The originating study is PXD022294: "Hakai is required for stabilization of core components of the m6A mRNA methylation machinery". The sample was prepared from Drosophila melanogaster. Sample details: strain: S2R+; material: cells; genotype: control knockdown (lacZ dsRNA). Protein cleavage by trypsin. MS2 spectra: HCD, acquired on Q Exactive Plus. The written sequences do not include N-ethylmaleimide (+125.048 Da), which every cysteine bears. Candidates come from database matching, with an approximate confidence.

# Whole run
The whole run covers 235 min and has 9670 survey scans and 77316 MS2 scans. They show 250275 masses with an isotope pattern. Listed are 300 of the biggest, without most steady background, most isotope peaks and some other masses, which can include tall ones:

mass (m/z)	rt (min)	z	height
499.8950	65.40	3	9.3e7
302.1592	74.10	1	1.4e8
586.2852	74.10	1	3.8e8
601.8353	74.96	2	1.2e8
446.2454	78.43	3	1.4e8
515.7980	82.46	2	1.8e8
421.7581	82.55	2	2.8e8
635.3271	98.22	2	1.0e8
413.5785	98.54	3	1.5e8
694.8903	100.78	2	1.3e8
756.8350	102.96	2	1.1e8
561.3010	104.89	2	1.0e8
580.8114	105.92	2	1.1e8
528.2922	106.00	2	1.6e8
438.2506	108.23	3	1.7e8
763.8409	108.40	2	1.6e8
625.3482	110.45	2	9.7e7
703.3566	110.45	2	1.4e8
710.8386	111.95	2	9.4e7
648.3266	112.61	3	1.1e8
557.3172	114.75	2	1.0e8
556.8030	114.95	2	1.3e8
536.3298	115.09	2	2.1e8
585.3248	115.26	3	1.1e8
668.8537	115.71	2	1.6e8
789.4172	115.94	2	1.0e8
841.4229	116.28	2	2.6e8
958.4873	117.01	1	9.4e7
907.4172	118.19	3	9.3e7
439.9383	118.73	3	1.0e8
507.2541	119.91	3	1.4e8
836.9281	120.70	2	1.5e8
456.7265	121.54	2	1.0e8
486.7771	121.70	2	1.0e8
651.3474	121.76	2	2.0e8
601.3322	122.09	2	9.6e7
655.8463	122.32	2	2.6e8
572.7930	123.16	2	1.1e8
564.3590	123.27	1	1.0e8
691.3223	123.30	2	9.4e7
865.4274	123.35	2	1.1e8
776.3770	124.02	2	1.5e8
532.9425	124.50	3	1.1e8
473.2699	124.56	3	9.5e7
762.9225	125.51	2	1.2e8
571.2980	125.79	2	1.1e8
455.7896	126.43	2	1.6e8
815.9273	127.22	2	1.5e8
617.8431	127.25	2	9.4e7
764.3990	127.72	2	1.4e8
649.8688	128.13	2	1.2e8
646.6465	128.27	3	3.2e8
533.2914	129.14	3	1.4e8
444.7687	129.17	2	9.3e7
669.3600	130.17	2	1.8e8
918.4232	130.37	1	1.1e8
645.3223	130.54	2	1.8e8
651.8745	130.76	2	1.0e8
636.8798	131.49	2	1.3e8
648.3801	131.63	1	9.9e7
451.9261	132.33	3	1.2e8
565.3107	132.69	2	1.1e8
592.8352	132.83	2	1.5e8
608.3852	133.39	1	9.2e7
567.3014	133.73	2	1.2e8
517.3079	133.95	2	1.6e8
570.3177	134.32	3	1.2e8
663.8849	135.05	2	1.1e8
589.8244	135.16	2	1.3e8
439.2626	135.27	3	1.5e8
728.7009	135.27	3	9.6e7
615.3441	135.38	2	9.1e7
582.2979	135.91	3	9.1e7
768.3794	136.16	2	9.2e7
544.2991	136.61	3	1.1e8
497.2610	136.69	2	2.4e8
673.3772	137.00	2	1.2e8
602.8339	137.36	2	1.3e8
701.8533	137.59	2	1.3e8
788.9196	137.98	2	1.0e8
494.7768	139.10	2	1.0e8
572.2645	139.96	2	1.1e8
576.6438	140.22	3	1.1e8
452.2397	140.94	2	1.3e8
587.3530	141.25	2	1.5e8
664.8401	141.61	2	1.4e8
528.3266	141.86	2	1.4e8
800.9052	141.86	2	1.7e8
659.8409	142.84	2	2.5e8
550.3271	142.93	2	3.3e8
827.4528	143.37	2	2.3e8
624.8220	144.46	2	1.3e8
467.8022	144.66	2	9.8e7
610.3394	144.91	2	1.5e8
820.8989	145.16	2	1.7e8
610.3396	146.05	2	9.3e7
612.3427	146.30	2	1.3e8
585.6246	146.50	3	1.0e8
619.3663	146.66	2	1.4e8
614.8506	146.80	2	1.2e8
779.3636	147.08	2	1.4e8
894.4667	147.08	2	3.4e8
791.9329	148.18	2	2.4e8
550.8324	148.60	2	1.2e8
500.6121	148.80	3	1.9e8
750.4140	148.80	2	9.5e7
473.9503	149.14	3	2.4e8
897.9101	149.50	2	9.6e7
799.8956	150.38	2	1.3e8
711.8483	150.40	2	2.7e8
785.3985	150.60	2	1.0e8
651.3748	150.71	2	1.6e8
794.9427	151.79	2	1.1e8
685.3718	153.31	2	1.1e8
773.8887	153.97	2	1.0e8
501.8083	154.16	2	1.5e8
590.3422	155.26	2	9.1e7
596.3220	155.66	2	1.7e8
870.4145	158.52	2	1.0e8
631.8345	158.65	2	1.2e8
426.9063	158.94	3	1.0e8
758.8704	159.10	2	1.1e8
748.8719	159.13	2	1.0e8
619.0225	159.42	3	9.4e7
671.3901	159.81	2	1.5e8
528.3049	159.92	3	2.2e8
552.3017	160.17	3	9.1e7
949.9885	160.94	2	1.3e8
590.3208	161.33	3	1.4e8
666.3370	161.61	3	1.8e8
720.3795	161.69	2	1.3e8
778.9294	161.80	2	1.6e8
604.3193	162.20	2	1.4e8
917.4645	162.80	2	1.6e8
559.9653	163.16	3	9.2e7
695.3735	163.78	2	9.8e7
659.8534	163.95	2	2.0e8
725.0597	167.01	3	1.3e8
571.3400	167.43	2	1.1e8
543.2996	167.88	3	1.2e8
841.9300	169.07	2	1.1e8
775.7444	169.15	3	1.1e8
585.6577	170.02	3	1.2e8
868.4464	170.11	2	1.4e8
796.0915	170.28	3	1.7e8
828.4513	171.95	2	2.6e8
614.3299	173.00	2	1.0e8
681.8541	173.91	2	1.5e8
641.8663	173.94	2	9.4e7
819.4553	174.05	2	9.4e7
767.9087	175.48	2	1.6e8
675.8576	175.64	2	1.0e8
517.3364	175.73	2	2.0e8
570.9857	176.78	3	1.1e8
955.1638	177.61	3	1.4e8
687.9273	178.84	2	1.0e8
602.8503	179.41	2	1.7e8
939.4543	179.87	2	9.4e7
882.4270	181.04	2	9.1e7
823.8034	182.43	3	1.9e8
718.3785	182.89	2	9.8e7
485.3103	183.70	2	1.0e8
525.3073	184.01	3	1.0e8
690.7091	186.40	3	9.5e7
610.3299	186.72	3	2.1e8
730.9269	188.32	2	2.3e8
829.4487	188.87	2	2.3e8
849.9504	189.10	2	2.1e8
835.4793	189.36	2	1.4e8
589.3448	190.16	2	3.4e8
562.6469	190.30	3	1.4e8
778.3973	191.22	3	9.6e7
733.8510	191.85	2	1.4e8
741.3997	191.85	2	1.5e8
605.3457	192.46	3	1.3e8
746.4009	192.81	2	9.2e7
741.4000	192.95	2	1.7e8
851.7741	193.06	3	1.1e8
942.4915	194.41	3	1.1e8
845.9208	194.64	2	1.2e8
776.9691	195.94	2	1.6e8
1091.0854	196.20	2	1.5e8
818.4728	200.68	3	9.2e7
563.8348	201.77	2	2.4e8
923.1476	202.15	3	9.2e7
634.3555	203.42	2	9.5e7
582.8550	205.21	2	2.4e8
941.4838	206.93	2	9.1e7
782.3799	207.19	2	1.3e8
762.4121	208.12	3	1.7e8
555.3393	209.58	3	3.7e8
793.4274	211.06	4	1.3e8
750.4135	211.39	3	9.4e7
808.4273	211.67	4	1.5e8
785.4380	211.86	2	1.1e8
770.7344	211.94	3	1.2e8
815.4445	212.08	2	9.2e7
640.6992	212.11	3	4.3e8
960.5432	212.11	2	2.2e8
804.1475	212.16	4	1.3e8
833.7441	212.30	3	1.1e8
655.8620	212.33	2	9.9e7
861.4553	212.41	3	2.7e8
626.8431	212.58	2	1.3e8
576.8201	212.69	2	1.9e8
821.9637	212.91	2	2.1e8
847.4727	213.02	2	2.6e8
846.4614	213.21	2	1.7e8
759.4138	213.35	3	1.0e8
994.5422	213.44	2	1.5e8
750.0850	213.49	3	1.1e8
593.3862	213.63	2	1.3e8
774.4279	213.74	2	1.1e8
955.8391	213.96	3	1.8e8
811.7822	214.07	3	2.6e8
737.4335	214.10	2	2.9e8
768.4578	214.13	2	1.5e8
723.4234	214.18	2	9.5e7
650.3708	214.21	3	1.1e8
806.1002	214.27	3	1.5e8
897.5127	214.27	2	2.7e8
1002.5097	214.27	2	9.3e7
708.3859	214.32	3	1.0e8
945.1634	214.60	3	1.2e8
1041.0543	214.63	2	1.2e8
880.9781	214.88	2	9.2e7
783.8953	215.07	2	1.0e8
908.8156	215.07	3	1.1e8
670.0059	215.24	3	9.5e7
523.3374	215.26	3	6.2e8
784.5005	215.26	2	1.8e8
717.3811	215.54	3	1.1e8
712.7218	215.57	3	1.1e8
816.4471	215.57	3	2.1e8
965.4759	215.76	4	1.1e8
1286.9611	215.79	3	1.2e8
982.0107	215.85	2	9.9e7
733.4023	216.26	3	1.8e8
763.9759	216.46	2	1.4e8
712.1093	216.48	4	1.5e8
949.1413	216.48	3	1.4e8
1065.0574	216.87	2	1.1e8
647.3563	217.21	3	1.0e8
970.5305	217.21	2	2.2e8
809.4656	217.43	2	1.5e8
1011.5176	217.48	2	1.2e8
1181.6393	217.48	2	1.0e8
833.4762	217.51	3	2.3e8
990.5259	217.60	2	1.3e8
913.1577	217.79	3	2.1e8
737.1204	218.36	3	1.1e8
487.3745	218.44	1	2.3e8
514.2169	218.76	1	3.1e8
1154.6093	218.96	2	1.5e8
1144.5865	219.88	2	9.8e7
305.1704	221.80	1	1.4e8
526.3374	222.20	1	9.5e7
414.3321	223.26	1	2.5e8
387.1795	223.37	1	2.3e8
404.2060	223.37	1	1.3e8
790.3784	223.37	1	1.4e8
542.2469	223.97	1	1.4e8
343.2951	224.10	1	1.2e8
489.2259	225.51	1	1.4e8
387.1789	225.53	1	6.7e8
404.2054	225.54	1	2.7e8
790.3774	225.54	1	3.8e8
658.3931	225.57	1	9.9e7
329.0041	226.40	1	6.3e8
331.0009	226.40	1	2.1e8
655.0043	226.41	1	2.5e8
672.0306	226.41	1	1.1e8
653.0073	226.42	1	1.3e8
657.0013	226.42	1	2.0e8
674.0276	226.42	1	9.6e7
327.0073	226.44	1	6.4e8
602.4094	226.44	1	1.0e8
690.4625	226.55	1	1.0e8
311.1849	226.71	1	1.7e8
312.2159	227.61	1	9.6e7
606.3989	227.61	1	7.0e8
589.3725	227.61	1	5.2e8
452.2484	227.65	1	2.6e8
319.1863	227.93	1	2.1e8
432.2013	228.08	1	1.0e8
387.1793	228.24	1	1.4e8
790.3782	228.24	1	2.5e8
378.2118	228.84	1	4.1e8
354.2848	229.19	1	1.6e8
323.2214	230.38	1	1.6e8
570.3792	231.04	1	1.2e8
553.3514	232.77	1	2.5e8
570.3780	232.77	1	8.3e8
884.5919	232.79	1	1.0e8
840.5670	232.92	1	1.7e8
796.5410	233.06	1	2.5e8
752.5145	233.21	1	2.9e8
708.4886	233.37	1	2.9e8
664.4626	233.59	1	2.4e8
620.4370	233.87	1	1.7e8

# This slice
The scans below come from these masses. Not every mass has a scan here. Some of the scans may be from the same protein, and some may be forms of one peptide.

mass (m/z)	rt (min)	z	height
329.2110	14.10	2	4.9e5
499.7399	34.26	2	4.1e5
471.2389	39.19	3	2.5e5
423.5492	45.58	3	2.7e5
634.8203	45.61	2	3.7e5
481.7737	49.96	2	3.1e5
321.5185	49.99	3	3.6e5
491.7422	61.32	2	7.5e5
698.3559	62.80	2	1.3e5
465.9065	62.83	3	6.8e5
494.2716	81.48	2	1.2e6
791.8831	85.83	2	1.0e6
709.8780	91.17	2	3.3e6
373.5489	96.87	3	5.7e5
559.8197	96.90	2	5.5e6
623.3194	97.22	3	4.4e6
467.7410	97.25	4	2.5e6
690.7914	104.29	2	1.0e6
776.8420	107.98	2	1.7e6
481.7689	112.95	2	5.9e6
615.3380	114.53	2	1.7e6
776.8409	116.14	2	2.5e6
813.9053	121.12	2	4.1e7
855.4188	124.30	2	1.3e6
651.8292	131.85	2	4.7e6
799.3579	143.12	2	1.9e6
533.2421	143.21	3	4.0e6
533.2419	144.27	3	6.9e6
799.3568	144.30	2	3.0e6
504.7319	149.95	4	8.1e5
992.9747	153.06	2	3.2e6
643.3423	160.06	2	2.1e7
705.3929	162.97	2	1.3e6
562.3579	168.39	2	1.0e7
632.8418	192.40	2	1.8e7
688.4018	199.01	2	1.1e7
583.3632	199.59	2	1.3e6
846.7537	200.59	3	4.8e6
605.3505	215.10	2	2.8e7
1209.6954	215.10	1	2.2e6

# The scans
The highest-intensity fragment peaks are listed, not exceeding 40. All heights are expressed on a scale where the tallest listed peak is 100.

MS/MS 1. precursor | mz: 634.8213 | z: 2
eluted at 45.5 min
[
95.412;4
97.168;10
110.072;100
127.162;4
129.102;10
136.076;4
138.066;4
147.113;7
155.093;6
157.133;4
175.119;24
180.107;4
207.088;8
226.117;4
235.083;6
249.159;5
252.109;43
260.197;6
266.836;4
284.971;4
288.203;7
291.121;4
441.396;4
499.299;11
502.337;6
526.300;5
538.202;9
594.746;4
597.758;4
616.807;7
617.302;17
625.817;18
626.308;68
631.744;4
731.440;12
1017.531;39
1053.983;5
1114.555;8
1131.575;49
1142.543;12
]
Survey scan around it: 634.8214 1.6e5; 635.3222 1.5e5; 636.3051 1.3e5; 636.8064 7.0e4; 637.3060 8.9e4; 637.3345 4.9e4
Peak assignments:
* 110.072 = immonium H
* 626.308 = precursor-NH3++
* 1131.575 = y10+
* 252.109 = b2+
* 1017.531 = y9+
* 175.119 = y1+
* 625.817 = precursor-H2O++
* 731.440 = y6+
* 538.202 = b5+
* 1114.555 = y10-NH3+
* 288.203 = y2+
* 502.337 = y4+
* 235.083 = b2-NH3+
* 291.121 = b3-H2O+
Leading candidate: HNGNDQTTLLR
Confidence: very high

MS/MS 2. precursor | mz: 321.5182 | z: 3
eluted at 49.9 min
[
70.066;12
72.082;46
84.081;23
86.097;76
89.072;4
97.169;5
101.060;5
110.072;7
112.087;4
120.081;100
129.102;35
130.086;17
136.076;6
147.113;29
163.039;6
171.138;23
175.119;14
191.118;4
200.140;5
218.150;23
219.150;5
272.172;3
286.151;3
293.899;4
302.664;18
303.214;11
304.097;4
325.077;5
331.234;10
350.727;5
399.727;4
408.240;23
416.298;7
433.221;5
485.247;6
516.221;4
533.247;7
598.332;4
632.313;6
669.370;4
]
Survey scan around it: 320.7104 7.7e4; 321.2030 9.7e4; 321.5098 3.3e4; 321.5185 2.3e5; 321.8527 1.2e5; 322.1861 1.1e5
Peak assignments:
* 120.081 = immonium F
* 86.097 = immonium L/I
* 72.082 = immonium V
* 129.102 = y1-H2O+
* 147.113 = y1+
* 84.081 = immonium K-NH3
* 408.240 = y7++
* 218.150 = y2+
* 130.086 = y1-NH3+
* 331.234 = y3+
* 533.247 = b4+
* 485.247 = internal-DRNV
* 632.313 = b5+
* 350.727 = y6++
* 200.140 = y2-H2O+
* 516.221 = b4-NH3+
* 399.727 = y7-NH3++
* 112.087 = immonium R-NH3
Leading candidate: FDRNVIAK
Confidence: very high

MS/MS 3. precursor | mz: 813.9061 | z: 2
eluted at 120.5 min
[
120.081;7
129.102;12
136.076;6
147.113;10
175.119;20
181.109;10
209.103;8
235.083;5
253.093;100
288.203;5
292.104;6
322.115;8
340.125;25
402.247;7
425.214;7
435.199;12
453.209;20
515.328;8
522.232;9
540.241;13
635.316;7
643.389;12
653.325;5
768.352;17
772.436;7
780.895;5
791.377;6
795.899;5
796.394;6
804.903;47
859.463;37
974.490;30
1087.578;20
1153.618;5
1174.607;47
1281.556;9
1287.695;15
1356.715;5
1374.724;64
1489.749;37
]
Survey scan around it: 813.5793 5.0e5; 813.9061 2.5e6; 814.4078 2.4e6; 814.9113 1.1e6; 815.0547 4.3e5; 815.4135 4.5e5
Peak assignments:
* 253.093 = b2+
* 1374.724 = y12+
* 1174.607 = y10+
* 804.903 = precursor-H2O++
* 1489.749 = y13+
* 859.463 = y7+
* 974.490 = y8+
* 340.125 = b3+
* 175.119 = y1+
* 453.209 = b4+
* 1087.578 = y9+
* 768.352 = b7+
* 1287.695 = y11+
* 540.241 = b5+
* 643.389 = y5+
* 435.199 = b4-H2O+
* 522.232 = b5-H2O+
* 515.328 = y4+
* 322.115 = b3-H2O+
* 772.436 = y6+
* 635.316 = b6-H2O+
* 402.247 = y3+
* 425.214 = a4+
* 653.325 = b6+
* 235.083 = b2-H2O+
* 1356.715 = y12-H2O+
* 288.203 = y2+
Leading candidate: HDSLSLDSEQLNLR
Confidence: very high

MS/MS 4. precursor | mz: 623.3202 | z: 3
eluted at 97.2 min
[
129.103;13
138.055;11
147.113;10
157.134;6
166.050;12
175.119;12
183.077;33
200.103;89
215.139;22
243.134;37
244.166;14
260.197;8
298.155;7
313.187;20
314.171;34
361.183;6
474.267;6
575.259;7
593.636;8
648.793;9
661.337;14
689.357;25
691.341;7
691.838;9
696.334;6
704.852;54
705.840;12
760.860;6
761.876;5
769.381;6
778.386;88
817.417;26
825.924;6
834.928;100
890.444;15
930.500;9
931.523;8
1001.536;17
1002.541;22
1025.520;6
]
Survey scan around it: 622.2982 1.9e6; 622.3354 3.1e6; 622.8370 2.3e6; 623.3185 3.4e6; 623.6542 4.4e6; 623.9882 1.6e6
Peak assignments:
* 834.928 = y14++
* 200.103 = b2+
* 778.386 = y13++
* 704.852 = y12++
* 183.077 = b2-NH3+
* 313.187 = b3+
* 890.444 = y15-NH3++
* 661.337 = y11++
* 129.103 = y1-H2O+
* 147.113 = y1+
* 260.197 = y2+
* 696.334 = y12-NH3++
* 769.381 = y13-H2O++
* 825.924 = y14-H2O++
Leading candidate: AQLFSGYNRPYSSHLK
Confidence: high

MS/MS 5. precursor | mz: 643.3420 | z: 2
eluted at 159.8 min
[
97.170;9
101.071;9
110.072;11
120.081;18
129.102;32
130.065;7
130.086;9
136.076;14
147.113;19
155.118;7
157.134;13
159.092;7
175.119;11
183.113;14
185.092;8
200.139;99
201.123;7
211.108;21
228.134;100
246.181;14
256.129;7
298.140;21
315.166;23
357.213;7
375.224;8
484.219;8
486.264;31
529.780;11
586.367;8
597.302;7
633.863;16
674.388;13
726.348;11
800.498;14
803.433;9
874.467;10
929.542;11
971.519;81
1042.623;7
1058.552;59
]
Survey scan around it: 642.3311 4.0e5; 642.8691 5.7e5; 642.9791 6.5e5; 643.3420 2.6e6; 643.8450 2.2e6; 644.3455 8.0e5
Peak assignments:
* 228.134 = b2+
* 200.139 = a2+
* 971.519 = y8+
* 1058.552 = y9+
* 129.102 = y1-H2O+
* 486.264 = y8++
* 315.166 = b3+
* 211.108 = b2-NH3+
* 298.140 = b3-NH3+
* 147.113 = y1+
* 246.181 = y2+
* 183.113 = internal-LS-H2O
* 674.388 = y5+
* 726.348 = internal-PAEWIE
* 529.780 = y9++
* 874.467 = y7+
* 130.086 = y1-NH3+
* 803.433 = y6+
* 185.092 = internal-SP
* 484.219 = internal-PAEW
* 375.224 = y3+
* 597.302 = internal-PAEWI
* 201.123 = internal-LS
* 256.129 = internal-SPA
* 357.213 = y3-H2O+
* 159.092 = immonium W
Leading candidate: NLSPAEWIEVK
Confidence: very high

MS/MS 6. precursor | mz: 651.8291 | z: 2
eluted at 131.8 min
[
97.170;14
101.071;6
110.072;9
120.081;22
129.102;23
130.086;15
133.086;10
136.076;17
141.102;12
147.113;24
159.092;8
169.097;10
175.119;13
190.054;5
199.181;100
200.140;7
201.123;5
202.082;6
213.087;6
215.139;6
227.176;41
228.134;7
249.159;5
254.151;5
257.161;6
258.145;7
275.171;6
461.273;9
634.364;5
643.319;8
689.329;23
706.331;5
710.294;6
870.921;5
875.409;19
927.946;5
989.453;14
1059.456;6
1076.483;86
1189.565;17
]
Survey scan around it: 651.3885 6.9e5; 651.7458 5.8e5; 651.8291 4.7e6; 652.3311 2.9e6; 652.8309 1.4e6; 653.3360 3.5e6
Peak assignments:
* 199.181 = a2+
* 1076.483 = y8+
* 227.176 = b2+
* 147.113 = y1+
* 129.102 = y1-H2O+
* 689.329 = y5+
* 875.409 = y6+
* 1189.565 = y9+
* 130.086 = y1-NH3+
* 989.453 = y7+
* 461.273 = y4+
* 159.092 = immonium W
* 643.319 = precursor-NH3++
* 228.134 = internal-VQ
* 258.145 = y2-NH3+
* 200.140 = internal-VQ-CO
* 257.161 = y2-H2O+
* 101.071 = immonium Q
* 202.082 = internal-SN
* 275.171 = y2+
* 1059.456 = y8-NH3+
* 201.123 = internal-LS
Leading candidate: ILSNWCSVQK
Confidence: very high

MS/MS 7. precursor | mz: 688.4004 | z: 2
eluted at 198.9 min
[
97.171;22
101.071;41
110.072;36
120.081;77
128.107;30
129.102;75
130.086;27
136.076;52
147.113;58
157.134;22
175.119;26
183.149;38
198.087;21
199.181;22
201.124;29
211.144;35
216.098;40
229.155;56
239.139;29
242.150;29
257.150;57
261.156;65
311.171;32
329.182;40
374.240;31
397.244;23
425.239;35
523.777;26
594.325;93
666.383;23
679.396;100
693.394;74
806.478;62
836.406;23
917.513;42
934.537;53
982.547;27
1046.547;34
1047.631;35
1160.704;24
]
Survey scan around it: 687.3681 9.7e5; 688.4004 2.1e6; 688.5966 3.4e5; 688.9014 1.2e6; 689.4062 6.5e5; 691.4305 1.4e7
Peak assignments:
* 679.396 = precursor-H2O++
* 594.325 = y5+
* 129.102 = y1-H2O+
* 693.394 = y6+
* 261.156 = y2+
* 806.478 = y7+
* 147.113 = y1+
* 934.537 = y8+
* 136.076 = immonium Y
* 917.513 = y8-NH3+
* 101.071 = a1+
* 216.098 = b2+
* 329.182 = b3+
* 425.239 = b4-NH3+
* 311.171 = b3-H2O+
* 374.240 = y3+
* 201.124 = internal-SL
* 242.150 = internal-LQ
* 130.086 = y1-NH3+
* 1160.704 = y10+
* 666.383 = b6-NH3+
* 198.087 = b2-H2O+
Leading candidate: QSLLQLVGYINK
Confidence: very high

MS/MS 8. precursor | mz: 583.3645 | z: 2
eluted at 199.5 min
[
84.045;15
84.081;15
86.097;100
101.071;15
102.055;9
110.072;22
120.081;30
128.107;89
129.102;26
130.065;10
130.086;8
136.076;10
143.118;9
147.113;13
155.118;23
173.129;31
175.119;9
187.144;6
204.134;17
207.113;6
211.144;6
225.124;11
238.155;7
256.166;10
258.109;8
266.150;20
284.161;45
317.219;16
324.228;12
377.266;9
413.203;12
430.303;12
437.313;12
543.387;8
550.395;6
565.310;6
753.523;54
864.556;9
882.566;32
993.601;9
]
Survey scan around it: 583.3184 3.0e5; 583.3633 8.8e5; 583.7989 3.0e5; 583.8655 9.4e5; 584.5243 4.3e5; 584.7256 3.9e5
Peak assignments:
* 86.097 = immonium L/I
* 128.107 = a1+
* 753.523 = y7+
* 284.161 = b2+
* 882.566 = y8+
* 129.102 = y1-H2O+
* 266.150 = b2-H2O+
* 204.134 = y2+
* 317.219 = y3+
* 84.081 = immonium K-NH3
* 84.045 = immonium E-H2O
* 101.071 = immonium Q
* 147.113 = y1+
* 437.313 = internal-PLLL
* 413.203 = b3+
* 324.228 = internal-PLL
* 430.303 = y4+
* 256.166 = a2+
* 377.266 = y7++
* 102.055 = immonium E
* 993.601 = y9-NH3+
* 864.556 = y8-H2O+
* 543.387 = y5+
* 258.109 = internal-QE
* 130.086 = y1-NH3+
* 550.395 = internal-PLLLL
* 211.144 = internal-PL
Leading candidate: [Acetyl]-LQEPLLLLGK
Confidence: high

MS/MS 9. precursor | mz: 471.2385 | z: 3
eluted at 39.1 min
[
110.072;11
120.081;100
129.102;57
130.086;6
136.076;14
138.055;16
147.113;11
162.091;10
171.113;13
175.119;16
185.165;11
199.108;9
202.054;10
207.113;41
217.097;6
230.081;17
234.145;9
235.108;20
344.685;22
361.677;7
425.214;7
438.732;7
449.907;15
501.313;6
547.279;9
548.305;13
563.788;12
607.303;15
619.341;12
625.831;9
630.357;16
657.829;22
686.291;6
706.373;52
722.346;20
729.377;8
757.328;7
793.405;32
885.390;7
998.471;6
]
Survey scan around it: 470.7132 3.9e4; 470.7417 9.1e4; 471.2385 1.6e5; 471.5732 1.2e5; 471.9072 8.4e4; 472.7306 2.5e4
Peak assignments:
* 657.829 = y11++
* 175.119 = y1+
* 449.907 = precursor-CH4SO+++
* 607.303 = y10++
* 136.076 = immonium Y
* 171.113 = a2+
* 563.788 = y9++
* 199.108 = b2+
* 625.831 = y11-CH4SO++
* 885.390 = y7+
* 425.214 = y3+
* 757.328 = y6+
* 686.291 = y5+
* 998.471 = y8+
Leading candidate: PTSKLQANM[Oxidation]SYR
Confidence: very high

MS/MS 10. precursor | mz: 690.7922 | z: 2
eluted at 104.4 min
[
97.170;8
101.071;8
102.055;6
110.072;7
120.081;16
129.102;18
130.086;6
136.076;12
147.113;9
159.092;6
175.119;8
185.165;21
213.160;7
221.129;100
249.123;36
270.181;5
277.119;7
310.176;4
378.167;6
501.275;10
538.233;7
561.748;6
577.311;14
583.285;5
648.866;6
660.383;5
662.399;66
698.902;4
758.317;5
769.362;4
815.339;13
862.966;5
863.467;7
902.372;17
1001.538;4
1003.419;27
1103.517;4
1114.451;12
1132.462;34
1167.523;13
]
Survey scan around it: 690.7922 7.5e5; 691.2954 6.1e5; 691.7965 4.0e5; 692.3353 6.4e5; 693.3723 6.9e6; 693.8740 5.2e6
Peak assignments:
* 221.129 = a2+
* 249.123 = b2+
* 1132.462 = y9+
* 1003.419 = y8+
* 129.102 = y1-H2O+
* 902.372 = y7+
* 120.081 = immonium F
* 815.339 = y6+
* 136.076 = immonium Y
* 1114.451 = y9-H2O+
* 147.113 = y1+
* 538.233 = y3+
* 277.119 = internal-FE
* 378.167 = b3+
* 102.055 = immonium E
* 130.086 = y1-NH3+
* 758.317 = y5+
* 310.176 = y2+
Leading candidate: TFETSGGYCYK
Confidence: very high

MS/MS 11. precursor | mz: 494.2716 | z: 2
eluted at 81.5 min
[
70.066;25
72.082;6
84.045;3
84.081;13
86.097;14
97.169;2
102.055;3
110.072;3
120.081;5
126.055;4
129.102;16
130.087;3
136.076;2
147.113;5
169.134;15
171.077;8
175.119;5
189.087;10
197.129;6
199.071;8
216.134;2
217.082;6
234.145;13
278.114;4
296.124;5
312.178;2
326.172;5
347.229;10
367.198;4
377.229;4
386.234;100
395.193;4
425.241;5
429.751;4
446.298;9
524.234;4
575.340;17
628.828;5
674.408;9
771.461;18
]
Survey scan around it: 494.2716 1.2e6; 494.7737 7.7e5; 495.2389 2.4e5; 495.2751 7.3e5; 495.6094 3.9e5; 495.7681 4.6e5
Peak assignments:
* 386.234 = y7++
* 70.066 = immonium P
* 771.461 = y7+
* 575.340 = y5+
* 129.102 = y1-H2O+
* 169.134 = internal-PV-CO
* 86.097 = immonium L/I
* 234.145 = y2+
* 84.081 = immonium K-NH3
* 189.087 = a2+
* 347.229 = y3+
* 674.408 = y6+
* 446.298 = y4+
* 199.071 = b2-H2O+
* 72.082 = immonium V
* 217.082 = b2+
* 197.129 = internal-PV
* 296.124 = b3-H2O+
* 326.172 = internal-PVE
* 147.113 = y1+
* 425.241 = internal-PVEV
* 524.234 = b5-H2O+
* 395.193 = b4-H2O+
* 377.229 = y7-H2O++
* 429.751 = y8++
* 130.087 = y1-NH3+
* 84.045 = immonium E-H2O
* 102.055 = a1+
* 216.134 = y2-H2O+
Leading candidate: ESPVEVISK
Confidence: very high

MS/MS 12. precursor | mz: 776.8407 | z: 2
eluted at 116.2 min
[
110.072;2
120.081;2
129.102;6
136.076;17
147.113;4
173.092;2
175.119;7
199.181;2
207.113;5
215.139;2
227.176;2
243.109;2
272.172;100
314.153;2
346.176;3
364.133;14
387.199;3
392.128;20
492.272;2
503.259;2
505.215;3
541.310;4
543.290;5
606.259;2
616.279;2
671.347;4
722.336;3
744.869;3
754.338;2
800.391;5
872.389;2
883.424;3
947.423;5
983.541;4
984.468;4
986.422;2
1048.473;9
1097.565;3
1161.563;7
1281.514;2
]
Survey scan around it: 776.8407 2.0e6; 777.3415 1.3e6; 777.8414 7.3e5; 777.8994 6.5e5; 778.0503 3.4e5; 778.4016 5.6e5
Peak assignments:
* 272.172 = y2+
* 392.128 = b2+
* 136.076 = immonium Y
* 364.133 = a2+
* 1048.473 = y9+
* 175.119 = y1+
* 1161.563 = y10+
* 800.391 = y7+
* 947.423 = y8+
* 543.290 = y5+
* 671.347 = y6+
* 387.199 = y3+
* 1097.565 = y10-CH4SO+
* 883.424 = y8-CH4SO+
* 505.215 = b3+
* 1281.514 = b10+
* 215.139 = internal-LT
* 606.259 = b4+
Leading candidate: YCLTM[Oxidation]EQGVDPR
Confidence: very high

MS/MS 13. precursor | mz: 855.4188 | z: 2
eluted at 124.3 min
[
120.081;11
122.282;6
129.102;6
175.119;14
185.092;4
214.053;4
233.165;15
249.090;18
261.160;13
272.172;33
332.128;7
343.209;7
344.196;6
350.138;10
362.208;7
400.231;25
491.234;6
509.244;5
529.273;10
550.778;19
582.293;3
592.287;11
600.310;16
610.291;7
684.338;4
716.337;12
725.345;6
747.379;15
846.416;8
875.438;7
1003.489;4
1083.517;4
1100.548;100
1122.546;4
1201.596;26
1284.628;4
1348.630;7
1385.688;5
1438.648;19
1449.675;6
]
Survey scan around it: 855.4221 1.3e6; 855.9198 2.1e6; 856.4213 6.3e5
Peak assignments:
* 1100.548 = y10+
* 1201.596 = y11+
* 400.231 = y4+
* 550.778 = y10++
* 249.090 = internal-TM[Oxidation]
* 600.310 = y6+
* 747.379 = y7+
* 233.165 = a2+
* 175.119 = y1+
* 261.160 = b2+
* 716.337 = y13-H2O++
* 120.081 = immonium F
* 350.138 = internal-TM[Oxidation]T
* 529.273 = y5+
* 846.416 = precursor-H2O++
* 362.208 = b3+
* 875.438 = y8+
* 610.291 = b5+
* 343.209 = y3+
* 1348.630 = y12+
* 332.128 = internal-TM[Oxidation]T-H2O
* 344.196 = b3-H2O+
* 1449.675 = y13+
* 491.234 = b4-H2O+
* 725.345 = y13++
* 1385.688 = y13-CH4SO+
* 509.244 = b4+
* 1083.517 = y10-NH3+
* 1003.489 = y9+
* 1284.628 = y12-CH4SO+
* 582.293 = a5+
Leading candidate: FLTM[Oxidation]TPQQFAEGPAR
Confidence: very high

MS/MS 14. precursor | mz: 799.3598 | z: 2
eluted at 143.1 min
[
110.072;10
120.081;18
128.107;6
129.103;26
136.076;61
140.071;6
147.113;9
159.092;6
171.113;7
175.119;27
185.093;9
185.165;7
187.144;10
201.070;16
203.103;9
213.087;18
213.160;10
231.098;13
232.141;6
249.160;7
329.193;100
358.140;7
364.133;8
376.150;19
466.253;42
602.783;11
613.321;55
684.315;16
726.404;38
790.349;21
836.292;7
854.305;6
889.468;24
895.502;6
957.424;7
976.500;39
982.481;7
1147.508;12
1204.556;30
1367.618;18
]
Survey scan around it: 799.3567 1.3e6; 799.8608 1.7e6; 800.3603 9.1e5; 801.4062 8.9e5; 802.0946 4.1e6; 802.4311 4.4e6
Peak assignments:
* 329.193 = y3+
* 136.076 = immonium Y
* 613.321 = y5+
* 466.253 = y4+
* 976.500 = y8+
* 726.404 = y6+
* 1204.556 = y9+
* 175.119 = y1+
* 889.468 = y7+
* 790.349 = precursor-H2O++
* 376.150 = b3-H2O+
* 213.087 = b2-H2O+
* 1367.618 = y10+
* 120.081 = immonium F
* 684.315 = y10++
* 231.098 = b2+
* 602.783 = y9++
* 110.072 = immonium H
* 203.103 = a2+
* 232.141 = y2+
* 854.305 = b6-H2O+
Leading candidate: ETYCSYIFHPGR
Confidence: very high

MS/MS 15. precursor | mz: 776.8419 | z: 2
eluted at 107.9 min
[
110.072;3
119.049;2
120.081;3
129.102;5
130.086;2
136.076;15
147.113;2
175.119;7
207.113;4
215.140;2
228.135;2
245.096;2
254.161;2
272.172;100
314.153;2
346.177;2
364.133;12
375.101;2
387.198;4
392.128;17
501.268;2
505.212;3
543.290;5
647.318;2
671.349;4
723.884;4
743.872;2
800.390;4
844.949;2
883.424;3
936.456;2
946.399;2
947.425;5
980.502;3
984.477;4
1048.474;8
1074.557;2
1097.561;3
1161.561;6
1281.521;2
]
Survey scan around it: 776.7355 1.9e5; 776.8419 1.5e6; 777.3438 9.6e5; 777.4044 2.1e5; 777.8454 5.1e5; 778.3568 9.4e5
The same precursor as scan 12, but 8 min earlier. Shared peaks include that scan's y2+, y3+, y5+, y6+, y7+, y8+, y9+ and y10+.
Peak assignments:
* 272.172 = y2+
* 392.128 = b2+
* 136.076 = immonium Y
* 364.133 = a2+
* 1048.474 = y9+
* 175.119 = y1+
* 1161.561 = y10+
* 543.290 = y5+
* 947.425 = y8+
* 800.390 = y7+
* 671.349 = y6+
* 984.477 = y9-CH4SO+
* 387.198 = y3+
* 1097.561 = y10-CH4SO+
* 505.212 = b3+
* 883.424 = y8-CH4SO+
* 946.399 = b7-CH4SO+
* 215.140 = internal-LT
* 254.161 = y2-H2O+
* 1281.521 = b10+
Leading candidate: YCLTM[Oxidation]EQGVDPR
Confidence: very high

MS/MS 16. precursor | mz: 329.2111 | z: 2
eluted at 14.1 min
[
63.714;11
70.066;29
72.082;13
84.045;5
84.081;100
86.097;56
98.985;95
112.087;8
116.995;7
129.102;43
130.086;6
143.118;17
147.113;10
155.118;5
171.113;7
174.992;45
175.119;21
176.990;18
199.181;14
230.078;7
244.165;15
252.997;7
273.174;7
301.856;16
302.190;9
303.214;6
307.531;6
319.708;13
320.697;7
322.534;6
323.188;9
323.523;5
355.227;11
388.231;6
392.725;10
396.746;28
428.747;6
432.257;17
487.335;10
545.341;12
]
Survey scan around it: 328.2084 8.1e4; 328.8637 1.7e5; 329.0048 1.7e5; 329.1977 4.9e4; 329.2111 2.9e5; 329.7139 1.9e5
Peak assignments: no ion series assigned
Leading candidate: unidentified

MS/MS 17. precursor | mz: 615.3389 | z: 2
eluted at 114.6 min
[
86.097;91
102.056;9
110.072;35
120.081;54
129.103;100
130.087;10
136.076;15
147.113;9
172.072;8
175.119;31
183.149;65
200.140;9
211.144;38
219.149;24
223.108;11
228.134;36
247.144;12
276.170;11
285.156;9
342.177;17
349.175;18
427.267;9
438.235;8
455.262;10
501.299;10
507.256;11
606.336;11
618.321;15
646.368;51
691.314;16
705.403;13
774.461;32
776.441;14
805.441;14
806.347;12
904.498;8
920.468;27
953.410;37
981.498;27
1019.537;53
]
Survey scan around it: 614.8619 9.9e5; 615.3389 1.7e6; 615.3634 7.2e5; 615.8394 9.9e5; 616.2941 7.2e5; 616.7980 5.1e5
Peak assignments:
* 120.081 = immonium F
* 175.119 = y1+
* 981.498 = b9-NH3+
* 776.441 = y7+
* 705.403 = y6+
* 606.336 = y5+
* 507.256 = b5-H2O+
* 102.056 = a1+
* 904.498 = y8+
Leading candidate: EPVQAVQVFGR
Confidence: moderate
Runners-up: PIVDTTEVSLR - very low

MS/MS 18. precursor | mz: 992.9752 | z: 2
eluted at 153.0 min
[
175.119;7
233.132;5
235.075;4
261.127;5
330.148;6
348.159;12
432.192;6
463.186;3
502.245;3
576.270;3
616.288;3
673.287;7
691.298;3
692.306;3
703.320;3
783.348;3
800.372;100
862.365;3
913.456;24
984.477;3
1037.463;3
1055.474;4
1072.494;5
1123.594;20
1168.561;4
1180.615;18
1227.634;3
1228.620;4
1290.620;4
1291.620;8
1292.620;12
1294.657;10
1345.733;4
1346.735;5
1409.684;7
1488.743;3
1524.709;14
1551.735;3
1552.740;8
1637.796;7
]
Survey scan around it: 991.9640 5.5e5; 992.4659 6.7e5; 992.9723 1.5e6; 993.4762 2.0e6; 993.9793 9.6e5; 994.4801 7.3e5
Peak assignments:
* 800.372 = y6+
* 913.456 = y7+
* 1123.594 = y9+
* 1180.615 = y10+
* 1524.709 = y13+
* 348.159 = b3+
* 1294.657 = y11+
* 1409.684 = y12+
* 175.119 = y1+
* 1637.796 = y14+
* 673.287 = b6-H2O+
* 330.148 = b3-H2O+
* 233.132 = internal-M[Oxidation]I-CO
* 261.127 = internal-M[Oxidation]I
* 1072.494 = b10+
* 1055.474 = b10-NH3+
* 235.075 = internal-SM[Oxidation]
* 1168.561 = b11-NH3+
* 576.270 = b5+
* 783.348 = y6-NH3+
* 616.288 = y4+
* 703.320 = y5+
* 862.365 = b8+
* 463.186 = internal-SM[Oxidation]ID
* 502.245 = y3+
* 691.298 = b6+
Leading candidate: ISM[Oxidation]IDDNGPILPSNCVR
Confidence: very high

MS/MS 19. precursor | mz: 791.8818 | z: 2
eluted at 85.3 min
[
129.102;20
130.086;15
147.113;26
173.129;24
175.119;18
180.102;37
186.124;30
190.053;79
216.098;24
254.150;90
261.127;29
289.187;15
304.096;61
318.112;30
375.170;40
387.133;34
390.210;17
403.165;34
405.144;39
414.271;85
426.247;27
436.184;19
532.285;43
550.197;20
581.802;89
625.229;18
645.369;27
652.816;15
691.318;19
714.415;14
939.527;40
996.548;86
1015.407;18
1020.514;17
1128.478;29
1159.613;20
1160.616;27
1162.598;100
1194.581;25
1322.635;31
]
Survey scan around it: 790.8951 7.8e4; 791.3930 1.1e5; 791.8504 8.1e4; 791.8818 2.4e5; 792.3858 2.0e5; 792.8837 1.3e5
Peak assignments:
* 532.285 = y5+
* 1322.635 = y12+
* 261.127 = b2+
* 645.369 = y6+
* 1194.581 = y11+
* 175.119 = y1+
* 390.210 = y3+
* 1020.514 = y9+
* 652.816 = y12-H2O++
Leading candidate: LM[Oxidation]QSSM[Oxidation]DLIAANTR
Confidence: very high

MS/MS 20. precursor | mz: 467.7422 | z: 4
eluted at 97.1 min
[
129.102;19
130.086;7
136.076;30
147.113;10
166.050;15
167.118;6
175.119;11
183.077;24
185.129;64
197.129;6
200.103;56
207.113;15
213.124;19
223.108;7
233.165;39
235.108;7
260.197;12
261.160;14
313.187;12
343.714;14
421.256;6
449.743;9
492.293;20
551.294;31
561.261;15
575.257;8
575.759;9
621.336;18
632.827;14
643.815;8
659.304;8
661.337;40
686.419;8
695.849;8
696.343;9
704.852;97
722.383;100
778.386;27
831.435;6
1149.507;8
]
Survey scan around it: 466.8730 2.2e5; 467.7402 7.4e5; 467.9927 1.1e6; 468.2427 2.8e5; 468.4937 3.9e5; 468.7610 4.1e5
Same neutral mass as scan 4, at another charge and at about the same time. Recurring here: that scan's b2+, b3+, y1+, y2+, y11++, y12++ and y13++.
Peak assignments:
* 704.852 = y12++
* 200.103 = b2+
* 661.337 = y11++
* 233.165 = internal-LF-CO
* 551.294 = y9++
* 136.076 = immonium Y
* 778.386 = y13++
* 183.077 = b2-NH3+
* 129.102 = y1-H2O+
* 207.113 = internal-FS-CO
* 632.827 = y10++
* 261.160 = internal-LF
* 313.187 = b3+
* 260.197 = y2+
* 147.113 = y1+
* 696.343 = y12-NH3++
* 695.849 = y12-H2O++
* 235.108 = internal-FS
* 130.086 = y1-NH3+
* 831.435 = y7+
Leading candidate: AQLFSGYNRPYSSHLK
Confidence: very high

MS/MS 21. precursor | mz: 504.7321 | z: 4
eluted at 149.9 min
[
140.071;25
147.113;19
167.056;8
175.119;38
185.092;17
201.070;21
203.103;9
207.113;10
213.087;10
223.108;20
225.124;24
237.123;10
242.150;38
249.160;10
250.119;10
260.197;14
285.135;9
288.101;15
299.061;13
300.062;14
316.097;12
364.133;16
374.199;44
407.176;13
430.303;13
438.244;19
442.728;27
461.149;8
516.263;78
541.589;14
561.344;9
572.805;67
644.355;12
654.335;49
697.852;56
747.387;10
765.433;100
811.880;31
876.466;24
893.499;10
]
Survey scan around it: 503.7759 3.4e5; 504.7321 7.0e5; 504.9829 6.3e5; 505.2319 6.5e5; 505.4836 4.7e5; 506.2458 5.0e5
Compared with scan 14, the neutral mass is about 418.19 Da heavier. Shared peaks include that scan's y1+. Shifted by that mass, divided by the ion's charge: that scan's y3+ to 747.387 (y6+ here), y9++ to 811.880 (y12++ here).
Peak assignments:
* 516.263 = y8++
* 572.805 = y9++
* 697.852 = y11++
* 654.335 = y10++
* 374.199 = y6++
* 175.119 = y1+
* 811.880 = y12++
* 442.728 = y7++
* 288.101 = internal-CS-CO
* 541.589 = y12+++
* 316.097 = internal-CS
* 213.087 = b2-H2O+
* 747.387 = y6+
* 203.103 = a2+
* 285.135 = internal-FH
Leading candidate: ETYCSYIFHPGRFDR
Confidence: very high

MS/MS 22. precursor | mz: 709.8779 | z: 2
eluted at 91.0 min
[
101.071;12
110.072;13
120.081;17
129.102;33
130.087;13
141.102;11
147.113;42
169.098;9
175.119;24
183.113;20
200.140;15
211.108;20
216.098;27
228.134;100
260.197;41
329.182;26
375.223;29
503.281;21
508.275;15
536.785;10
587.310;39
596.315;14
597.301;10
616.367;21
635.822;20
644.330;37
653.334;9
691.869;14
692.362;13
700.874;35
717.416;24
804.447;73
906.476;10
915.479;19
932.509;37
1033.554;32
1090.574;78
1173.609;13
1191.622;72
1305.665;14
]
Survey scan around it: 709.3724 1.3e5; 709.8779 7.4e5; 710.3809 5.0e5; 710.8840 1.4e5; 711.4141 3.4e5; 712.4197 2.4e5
Peak assignments:
* 228.134 = b2+
* 1090.574 = y10+
* 804.447 = y7+
* 1191.622 = y11+
* 147.113 = y1+
* 260.197 = y2+
* 587.310 = y11-H2O++
* 644.330 = y12-H2O++
* 932.509 = y8+
* 700.874 = precursor-H2O++
* 129.102 = y1-H2O+
* 1033.554 = y9+
* 375.223 = y3+
* 216.098 = internal-NT
* 329.182 = b3+
* 717.416 = y6+
* 503.281 = y4+
* 616.367 = y5+
* 211.108 = b2-NH3+
* 915.479 = y8-NH3+
* 508.275 = y9-H2O++
* 200.140 = a2+
* 1305.665 = y12+
* 596.315 = y11++
* 130.087 = y1-NH3+
* 1173.609 = y11-H2O+
* 101.071 = immonium Q
* 536.785 = y10-H2O++
* 597.301 = b6-H2O+
* 653.334 = y12++
Leading candidate: INTGTQSTLQDLK
Confidence: very high

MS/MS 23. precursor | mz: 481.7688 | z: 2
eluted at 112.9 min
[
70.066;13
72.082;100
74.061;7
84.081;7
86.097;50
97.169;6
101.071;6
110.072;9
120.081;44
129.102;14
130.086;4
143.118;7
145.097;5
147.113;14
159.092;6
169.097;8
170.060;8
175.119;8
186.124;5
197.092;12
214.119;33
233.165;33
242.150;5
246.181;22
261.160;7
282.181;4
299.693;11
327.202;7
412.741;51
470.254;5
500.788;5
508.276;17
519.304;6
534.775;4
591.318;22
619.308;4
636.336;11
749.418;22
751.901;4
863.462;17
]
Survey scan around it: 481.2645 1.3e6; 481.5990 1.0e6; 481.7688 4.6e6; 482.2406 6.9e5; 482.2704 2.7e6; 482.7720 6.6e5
Peak assignments:
* 72.082 = immonium V
* 86.097 = immonium L/I
* 120.081 = immonium F
* 214.119 = b2+
* 749.418 = y6+
* 246.181 = y2+
* 508.276 = y4+
* 863.462 = y7+
* 129.102 = y1-H2O+
* 147.113 = y1+
* 197.092 = b2-NH3+
* 636.336 = y5+
* 84.081 = immonium K-NH3
* 327.202 = b3+
* 101.071 = immonium Q
* 242.150 = internal-LQ
* 186.124 = a2+
* 130.086 = y1-NH3+
* 619.308 = y5-NH3+
Leading candidate: VNLQFDVK
Confidence: very high

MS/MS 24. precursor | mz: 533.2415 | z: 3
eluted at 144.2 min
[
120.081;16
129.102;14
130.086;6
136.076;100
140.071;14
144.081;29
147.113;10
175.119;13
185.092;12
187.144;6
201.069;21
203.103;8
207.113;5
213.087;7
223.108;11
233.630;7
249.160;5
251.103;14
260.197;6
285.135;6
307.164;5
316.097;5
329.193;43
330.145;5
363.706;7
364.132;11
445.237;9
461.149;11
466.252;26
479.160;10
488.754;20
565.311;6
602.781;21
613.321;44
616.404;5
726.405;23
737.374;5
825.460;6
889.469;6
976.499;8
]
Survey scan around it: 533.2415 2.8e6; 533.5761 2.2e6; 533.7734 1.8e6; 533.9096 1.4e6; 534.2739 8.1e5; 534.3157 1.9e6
The same neutral mass as scan 14, at another charge. Recurring here: scan 14's y1+, y3+, y4+, y5+, y6+, y7+, y8+ and y9++.
Peak assignments:
* 136.076 = immonium Y
* 613.321 = y5+
* 329.193 = y3+
* 466.252 = y4+
* 726.405 = y6+
* 602.781 = y9++
* 488.754 = y8++
* 120.081 = immonium F
* 251.103 = internal-SY
* 175.119 = y1+
* 223.108 = internal-SY-CO
* 461.149 = internal-YCS-H2O
* 479.160 = internal-YCS
* 445.237 = y7++
* 203.103 = a2+
* 976.499 = y8+
* 363.706 = y6++
* 233.630 = y4++
* 213.087 = b2-H2O+
* 889.469 = y7+
* 285.135 = internal-FH
* 307.164 = y5++
* 316.097 = internal-CS
Leading candidate: ETYCSYIFHPGR
Confidence: very high

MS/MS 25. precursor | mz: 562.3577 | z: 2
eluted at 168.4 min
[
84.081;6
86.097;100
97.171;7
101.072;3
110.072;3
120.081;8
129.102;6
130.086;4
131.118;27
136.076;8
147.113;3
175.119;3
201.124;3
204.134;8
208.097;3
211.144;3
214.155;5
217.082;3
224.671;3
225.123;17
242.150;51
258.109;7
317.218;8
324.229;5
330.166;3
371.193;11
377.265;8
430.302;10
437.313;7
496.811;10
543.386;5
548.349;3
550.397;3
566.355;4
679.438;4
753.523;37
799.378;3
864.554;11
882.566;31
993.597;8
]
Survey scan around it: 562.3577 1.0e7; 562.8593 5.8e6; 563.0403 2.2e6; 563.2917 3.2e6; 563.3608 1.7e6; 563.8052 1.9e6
Compared with scan 8, this peptide measures about 42.01 Da lighter. Recurring here: that scan's y1+, y2+, y3+, y4+, y5+, y7+, y7++ and y8+. Moved by the same mass: scan 8's b2+ to 242.150, b3+ to 371.193.
Peak assignments:
* 86.097 = immonium L/I
* 242.150 = b2+
* 753.523 = y7+
* 882.566 = y8+
* 225.123 = b2-NH3+
* 864.554 = y8-H2O+
* 371.193 = b3+
* 430.302 = y4+
* 496.811 = y9-H2O++
* 377.265 = y7++
* 993.597 = y9-NH3+
* 317.218 = y3+
* 204.134 = y2+
* 437.313 = internal-PLLL
* 258.109 = internal-QE
* 84.081 = immonium K-NH3
* 129.102 = y1-H2O+
* 214.155 = a2+
* 324.229 = internal-PLL
* 543.386 = y5+
* 130.086 = y1-NH3+
* 147.113 = y1+
* 550.397 = internal-PLLLL
* 101.072 = immonium Q
* 211.144 = internal-PL
Leading candidate: LQEPLLLLGK
Confidence: very high

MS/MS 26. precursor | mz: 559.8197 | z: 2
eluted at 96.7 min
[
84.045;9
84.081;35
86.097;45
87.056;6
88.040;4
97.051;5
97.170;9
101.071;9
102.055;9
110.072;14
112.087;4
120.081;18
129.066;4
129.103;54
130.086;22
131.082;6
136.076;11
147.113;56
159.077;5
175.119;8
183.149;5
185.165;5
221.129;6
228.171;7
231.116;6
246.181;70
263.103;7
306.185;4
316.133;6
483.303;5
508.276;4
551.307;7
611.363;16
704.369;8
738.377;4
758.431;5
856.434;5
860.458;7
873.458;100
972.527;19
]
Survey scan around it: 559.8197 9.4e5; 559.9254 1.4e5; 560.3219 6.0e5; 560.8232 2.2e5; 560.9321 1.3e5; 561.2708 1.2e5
Relative to scan 23, the neutral mass is about 156.10 Da heavier. Shared peaks include that scan's y1+, y2+ and y4+. Moved by the same mass: scan 23's b3+ to 483.303 (b4+ here).
Peak assignments:
* 873.458 = b7+
* 246.181 = y2+
* 147.113 = y1+
* 129.103 = y1-H2O+
* 86.097 = immonium L/I
* 84.081 = immonium K-NH3
* 130.086 = y1-NH3+
* 972.527 = b8+
* 120.081 = immonium F
* 611.363 = b5+
* 101.071 = immonium Q
* 84.045 = immonium Q-NH3
* 551.307 = precursor-NH3++
* 228.171 = y2-H2O+
* 263.103 = internal-FD
* 87.056 = immonium N
* 483.303 = b4+
* 856.434 = b7-NH3+
* 758.431 = b6+
* 112.087 = immonium R-NH3
* 88.040 = immonium D
* 508.276 = y4+
* 306.185 = b5++
Leading candidate: RVNLQFDVK
Confidence: very high

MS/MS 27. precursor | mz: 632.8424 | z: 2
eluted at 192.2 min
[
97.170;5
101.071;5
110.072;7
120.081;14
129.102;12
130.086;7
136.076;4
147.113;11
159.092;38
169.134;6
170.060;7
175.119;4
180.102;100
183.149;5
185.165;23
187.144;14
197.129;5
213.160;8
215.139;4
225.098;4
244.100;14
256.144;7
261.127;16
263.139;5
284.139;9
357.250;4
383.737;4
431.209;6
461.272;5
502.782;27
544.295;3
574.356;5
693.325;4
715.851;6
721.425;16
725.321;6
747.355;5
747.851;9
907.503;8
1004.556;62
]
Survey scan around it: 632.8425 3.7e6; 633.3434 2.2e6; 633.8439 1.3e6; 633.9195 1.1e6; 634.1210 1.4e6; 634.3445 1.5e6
Peak assignments:
* 1004.556 = y8+
* 159.092 = immonium W
* 502.782 = y8++
* 261.127 = b2+
* 721.425 = y6+
* 120.081 = immonium F
* 129.102 = y1-H2O+
* 147.113 = y1+
* 284.139 = internal-PW
* 907.503 = y7+
* 256.144 = internal-PW-CO
* 130.086 = y1-NH3+
* 431.209 = internal-PWF
* 574.356 = y5+
* 197.129 = b2-CH4SO+
* 461.272 = y4+
* 544.295 = internal-PWFL
Leading candidate: LM[Oxidation]PWFLSNLK
Confidence: very high

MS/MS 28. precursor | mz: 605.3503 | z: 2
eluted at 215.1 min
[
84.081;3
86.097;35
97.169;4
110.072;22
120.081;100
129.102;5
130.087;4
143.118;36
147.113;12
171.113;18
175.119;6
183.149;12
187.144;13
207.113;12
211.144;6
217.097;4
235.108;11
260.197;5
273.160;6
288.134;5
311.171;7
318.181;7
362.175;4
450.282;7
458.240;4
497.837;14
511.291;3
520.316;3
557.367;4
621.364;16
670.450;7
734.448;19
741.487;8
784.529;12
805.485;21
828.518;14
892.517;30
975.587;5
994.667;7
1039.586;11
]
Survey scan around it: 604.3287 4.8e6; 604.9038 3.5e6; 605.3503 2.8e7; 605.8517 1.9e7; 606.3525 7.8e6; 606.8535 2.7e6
Peak assignments:
* 120.081 = immonium F
* 143.118 = a2+
* 86.097 = immonium L/I
* 892.517 = y8+
* 805.485 = y7+
* 734.448 = y6+
* 171.113 = b2+
* 621.364 = y5+
* 828.518 = y8-CH4SO+
* 147.113 = y1+
* 207.113 = internal-FS-CO
* 235.108 = internal-FS
* 1039.586 = y9+
* 741.487 = y7-CH4SO+
* 670.450 = y6-CH4SO+
* 318.181 = b3+
* 975.587 = y9-CH4SO+
* 260.197 = y2+
* 129.102 = y1-H2O+
* 557.367 = y5-CH4SO+
* 217.097 = internal-FS-H2O
* 130.087 = y1-NH3+
* 458.240 = b5-H2O+
* 362.175 = internal-LTM[Oxidation]
* 520.316 = y4+
* 84.081 = immonium K-NH3
* 511.291 = y9-H2O++
Leading candidate: GLFSALTM[Oxidation]LLK
Confidence: very high

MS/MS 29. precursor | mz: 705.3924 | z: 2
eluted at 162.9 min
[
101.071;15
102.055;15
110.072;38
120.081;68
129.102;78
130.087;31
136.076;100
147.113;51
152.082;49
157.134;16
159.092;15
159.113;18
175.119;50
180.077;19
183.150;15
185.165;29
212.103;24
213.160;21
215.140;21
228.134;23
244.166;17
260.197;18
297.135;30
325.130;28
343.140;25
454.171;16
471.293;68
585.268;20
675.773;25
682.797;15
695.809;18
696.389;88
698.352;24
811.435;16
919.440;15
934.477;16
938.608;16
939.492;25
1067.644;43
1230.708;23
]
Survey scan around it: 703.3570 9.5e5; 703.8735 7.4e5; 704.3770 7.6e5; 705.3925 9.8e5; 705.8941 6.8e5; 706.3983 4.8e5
Peak assignments: no ion series assigned
Leading candidate: unidentified

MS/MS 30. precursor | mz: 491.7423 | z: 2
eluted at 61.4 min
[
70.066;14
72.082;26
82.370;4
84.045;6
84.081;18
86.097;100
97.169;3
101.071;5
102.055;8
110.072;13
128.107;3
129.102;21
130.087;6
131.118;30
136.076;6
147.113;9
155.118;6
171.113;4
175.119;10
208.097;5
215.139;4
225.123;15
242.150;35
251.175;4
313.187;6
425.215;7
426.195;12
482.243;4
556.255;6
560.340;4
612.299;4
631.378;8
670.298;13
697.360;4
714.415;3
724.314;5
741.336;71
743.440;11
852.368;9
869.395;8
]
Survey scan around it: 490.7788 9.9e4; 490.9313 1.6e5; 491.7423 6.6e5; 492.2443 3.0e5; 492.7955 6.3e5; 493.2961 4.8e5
Peak assignments:
* 86.097 = immonium L/I
* 741.336 = y6+
* 242.150 = b2+
* 225.123 = b2-NH3+
* 670.298 = y5+
* 426.195 = y7-H2O++
* 175.119 = y1+
* 852.368 = y7-NH3+
* 869.395 = y7+
* 425.215 = y3+
* 136.076 = immonium Y
* 84.045 = immonium Q-NH3
* 313.187 = b3+
* 556.255 = y4+
* 101.071 = immonium Q
* 724.314 = y6-NH3+
Leading candidate: LQANMSYR
Confidence: very high

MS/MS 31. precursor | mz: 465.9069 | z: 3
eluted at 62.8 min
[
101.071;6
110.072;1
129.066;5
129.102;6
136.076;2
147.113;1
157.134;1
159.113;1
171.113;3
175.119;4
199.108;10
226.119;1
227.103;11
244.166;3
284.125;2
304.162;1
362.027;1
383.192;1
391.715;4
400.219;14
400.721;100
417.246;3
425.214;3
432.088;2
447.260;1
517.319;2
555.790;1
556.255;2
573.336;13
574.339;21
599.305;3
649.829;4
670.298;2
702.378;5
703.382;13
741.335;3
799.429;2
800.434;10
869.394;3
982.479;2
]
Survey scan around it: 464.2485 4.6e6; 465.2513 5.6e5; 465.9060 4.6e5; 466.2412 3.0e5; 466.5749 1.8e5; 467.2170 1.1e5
Compared with scan 9, the neutral mass is about 15.99 Da lighter. The peaks in common include that scan's b2+, y1+ and y3+. Shifted by that mass, divided by the ion's charge: scan 9's y5+ to 670.298, y6+ to 741.335, y7+ to 869.394, y8+ to 982.479, y9++ to 555.790.
Peak assignments:
* 199.108 = b2+
* 101.071 = immonium Q
* 175.119 = y1+
* 649.829 = y11++
* 869.394 = y7+
* 171.113 = a2+
* 425.214 = y3+
* 599.305 = y10++
* 741.335 = y6+
* 556.255 = y4+
* 982.479 = y8+
* 670.298 = y5+
* 136.076 = immonium Y
* 555.790 = y9++
Leading candidate: PTSKLQANMSYR
Confidence: very high

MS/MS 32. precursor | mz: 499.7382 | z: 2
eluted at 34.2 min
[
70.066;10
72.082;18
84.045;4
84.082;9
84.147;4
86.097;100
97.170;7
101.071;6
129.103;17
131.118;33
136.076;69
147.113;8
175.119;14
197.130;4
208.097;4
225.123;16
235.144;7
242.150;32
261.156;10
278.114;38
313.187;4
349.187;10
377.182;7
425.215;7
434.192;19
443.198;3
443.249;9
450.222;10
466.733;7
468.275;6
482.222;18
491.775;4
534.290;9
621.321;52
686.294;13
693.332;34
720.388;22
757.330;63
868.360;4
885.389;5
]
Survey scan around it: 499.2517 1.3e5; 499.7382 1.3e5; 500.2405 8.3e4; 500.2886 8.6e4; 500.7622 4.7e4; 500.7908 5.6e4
Against scan 30, this peptide measures about 15.99 Da heavier. The peaks in common include that scan's b2+, b3+, y1+ and y3+. Shifted by that mass: that scan's y5+ to 686.294, y6+ to 757.330, y7+ to 885.389.
Peak assignments:
* 86.097 = immonium L/I
* 136.076 = immonium Y
* 757.330 = y6+
* 278.114 = y4-NH3++
* 693.332 = y6-CH4SO+
* 242.150 = b2+
* 434.192 = y7-H2O++
* 225.123 = b2-NH3+
* 175.119 = y1+
* 686.294 = y5+
* 425.215 = y3+
* 101.071 = immonium Q
* 885.389 = y7+
* 868.360 = y7-NH3+
* 313.187 = b3+
* 84.045 = immonium Q-NH3
* 443.198 = y7++
Leading candidate: LQANM[Oxidation]SYR
Confidence: very high

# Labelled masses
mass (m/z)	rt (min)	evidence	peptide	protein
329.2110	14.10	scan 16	unknown	-
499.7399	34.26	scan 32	LQANM[Oxidation]SYR	Nup160
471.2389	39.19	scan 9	PTSKLQANM[Oxidation]SYR	Nup160
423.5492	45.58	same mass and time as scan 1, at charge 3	HNGNDQTTLLR	Nup160
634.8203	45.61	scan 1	HNGNDQTTLLR	Nup160
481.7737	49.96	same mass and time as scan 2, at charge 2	FDRNVIAK	Nup160
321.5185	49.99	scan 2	FDRNVIAK	Nup160
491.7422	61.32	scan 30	LQANMSYR	Nup160
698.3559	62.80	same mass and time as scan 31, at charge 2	PTSKLQANMSYR	Nup160
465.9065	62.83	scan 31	PTSKLQANMSYR	Nup160
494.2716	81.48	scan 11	ESPVEVISK	Nup160
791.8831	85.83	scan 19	LM[Oxidation]QSSM[Oxidation]DLIAANTR	LP10161p (Q9VR80)
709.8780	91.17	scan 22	INTGTQSTLQDLK	Nup160
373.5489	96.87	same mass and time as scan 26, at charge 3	RVNLQFDVK	Nup160
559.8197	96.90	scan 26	RVNLQFDVK	Nup160
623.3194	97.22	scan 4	AQLFSGYNRPYSSHLK	Nup160
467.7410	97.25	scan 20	AQLFSGYNRPYSSHLK	Nup160
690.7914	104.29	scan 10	TFETSGGYCYK	Nup160
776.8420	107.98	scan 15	YCLTM[Oxidation]EQGVDPR	Nup160
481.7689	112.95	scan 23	VNLQFDVK	Nup160
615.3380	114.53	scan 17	EPVQAVQVFGR (uncertain)	RpS16, if the peptide is right
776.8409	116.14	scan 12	YCLTM[Oxidation]EQGVDPR	Nup160
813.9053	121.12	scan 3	HDSLSLDSEQLNLR	Nup160
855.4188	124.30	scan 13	FLTM[Oxidation]TPQQFAEGPAR	LP10161p (Q9VR80)
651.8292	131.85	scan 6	ILSNWCSVQK	Nup160
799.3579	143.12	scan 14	ETYCSYIFHPGR	Nup160
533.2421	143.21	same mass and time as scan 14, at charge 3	ETYCSYIFHPGR	Nup160
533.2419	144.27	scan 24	ETYCSYIFHPGR	Nup160
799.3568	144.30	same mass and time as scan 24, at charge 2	ETYCSYIFHPGR	Nup160
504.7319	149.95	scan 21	ETYCSYIFHPGRFDR	Nup160
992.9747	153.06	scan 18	ISM[Oxidation]IDDNGPILPSNCVR	Nup160
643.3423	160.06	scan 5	NLSPAEWIEVK	Nup160
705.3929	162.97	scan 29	unknown	-
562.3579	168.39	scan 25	LQEPLLLLGK	RpS16
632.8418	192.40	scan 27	LM[Oxidation]PWFLSNLK	Nup160
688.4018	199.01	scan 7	QSLLQLVGYINK	Nup160
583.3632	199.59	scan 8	[Acetyl]-LQEPLLLLGK	RpS16
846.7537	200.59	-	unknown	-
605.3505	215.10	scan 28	GLFSALTM[Oxidation]LLK	Nup160
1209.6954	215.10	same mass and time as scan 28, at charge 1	GLFSALTM[Oxidation]LLK	Nup160

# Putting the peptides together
- Scans 1, 2, 3, 4, 5, 6, 7, 9, 10, 11, 12, 14, 15, 18, 20, 21, 22, 23, 24, 26, 27, 28, 30, 31 and 32: 20 peptides of Nuclear pore complex protein Nup160 homolog (Nup160, Q9VKJ3). These scans cover residues 2-13, 19-53, 218-227, 394-425, 432-440, 588-596, 601-617, 750-776, 783-819 and 849-858 of its 1411 residues.
- Scans 13 and 19: 2 peptides of LP10161p (Dmel\CG17068, Q9VR80). These scans cover residues 147-160 and 337-351 of its 694 residues.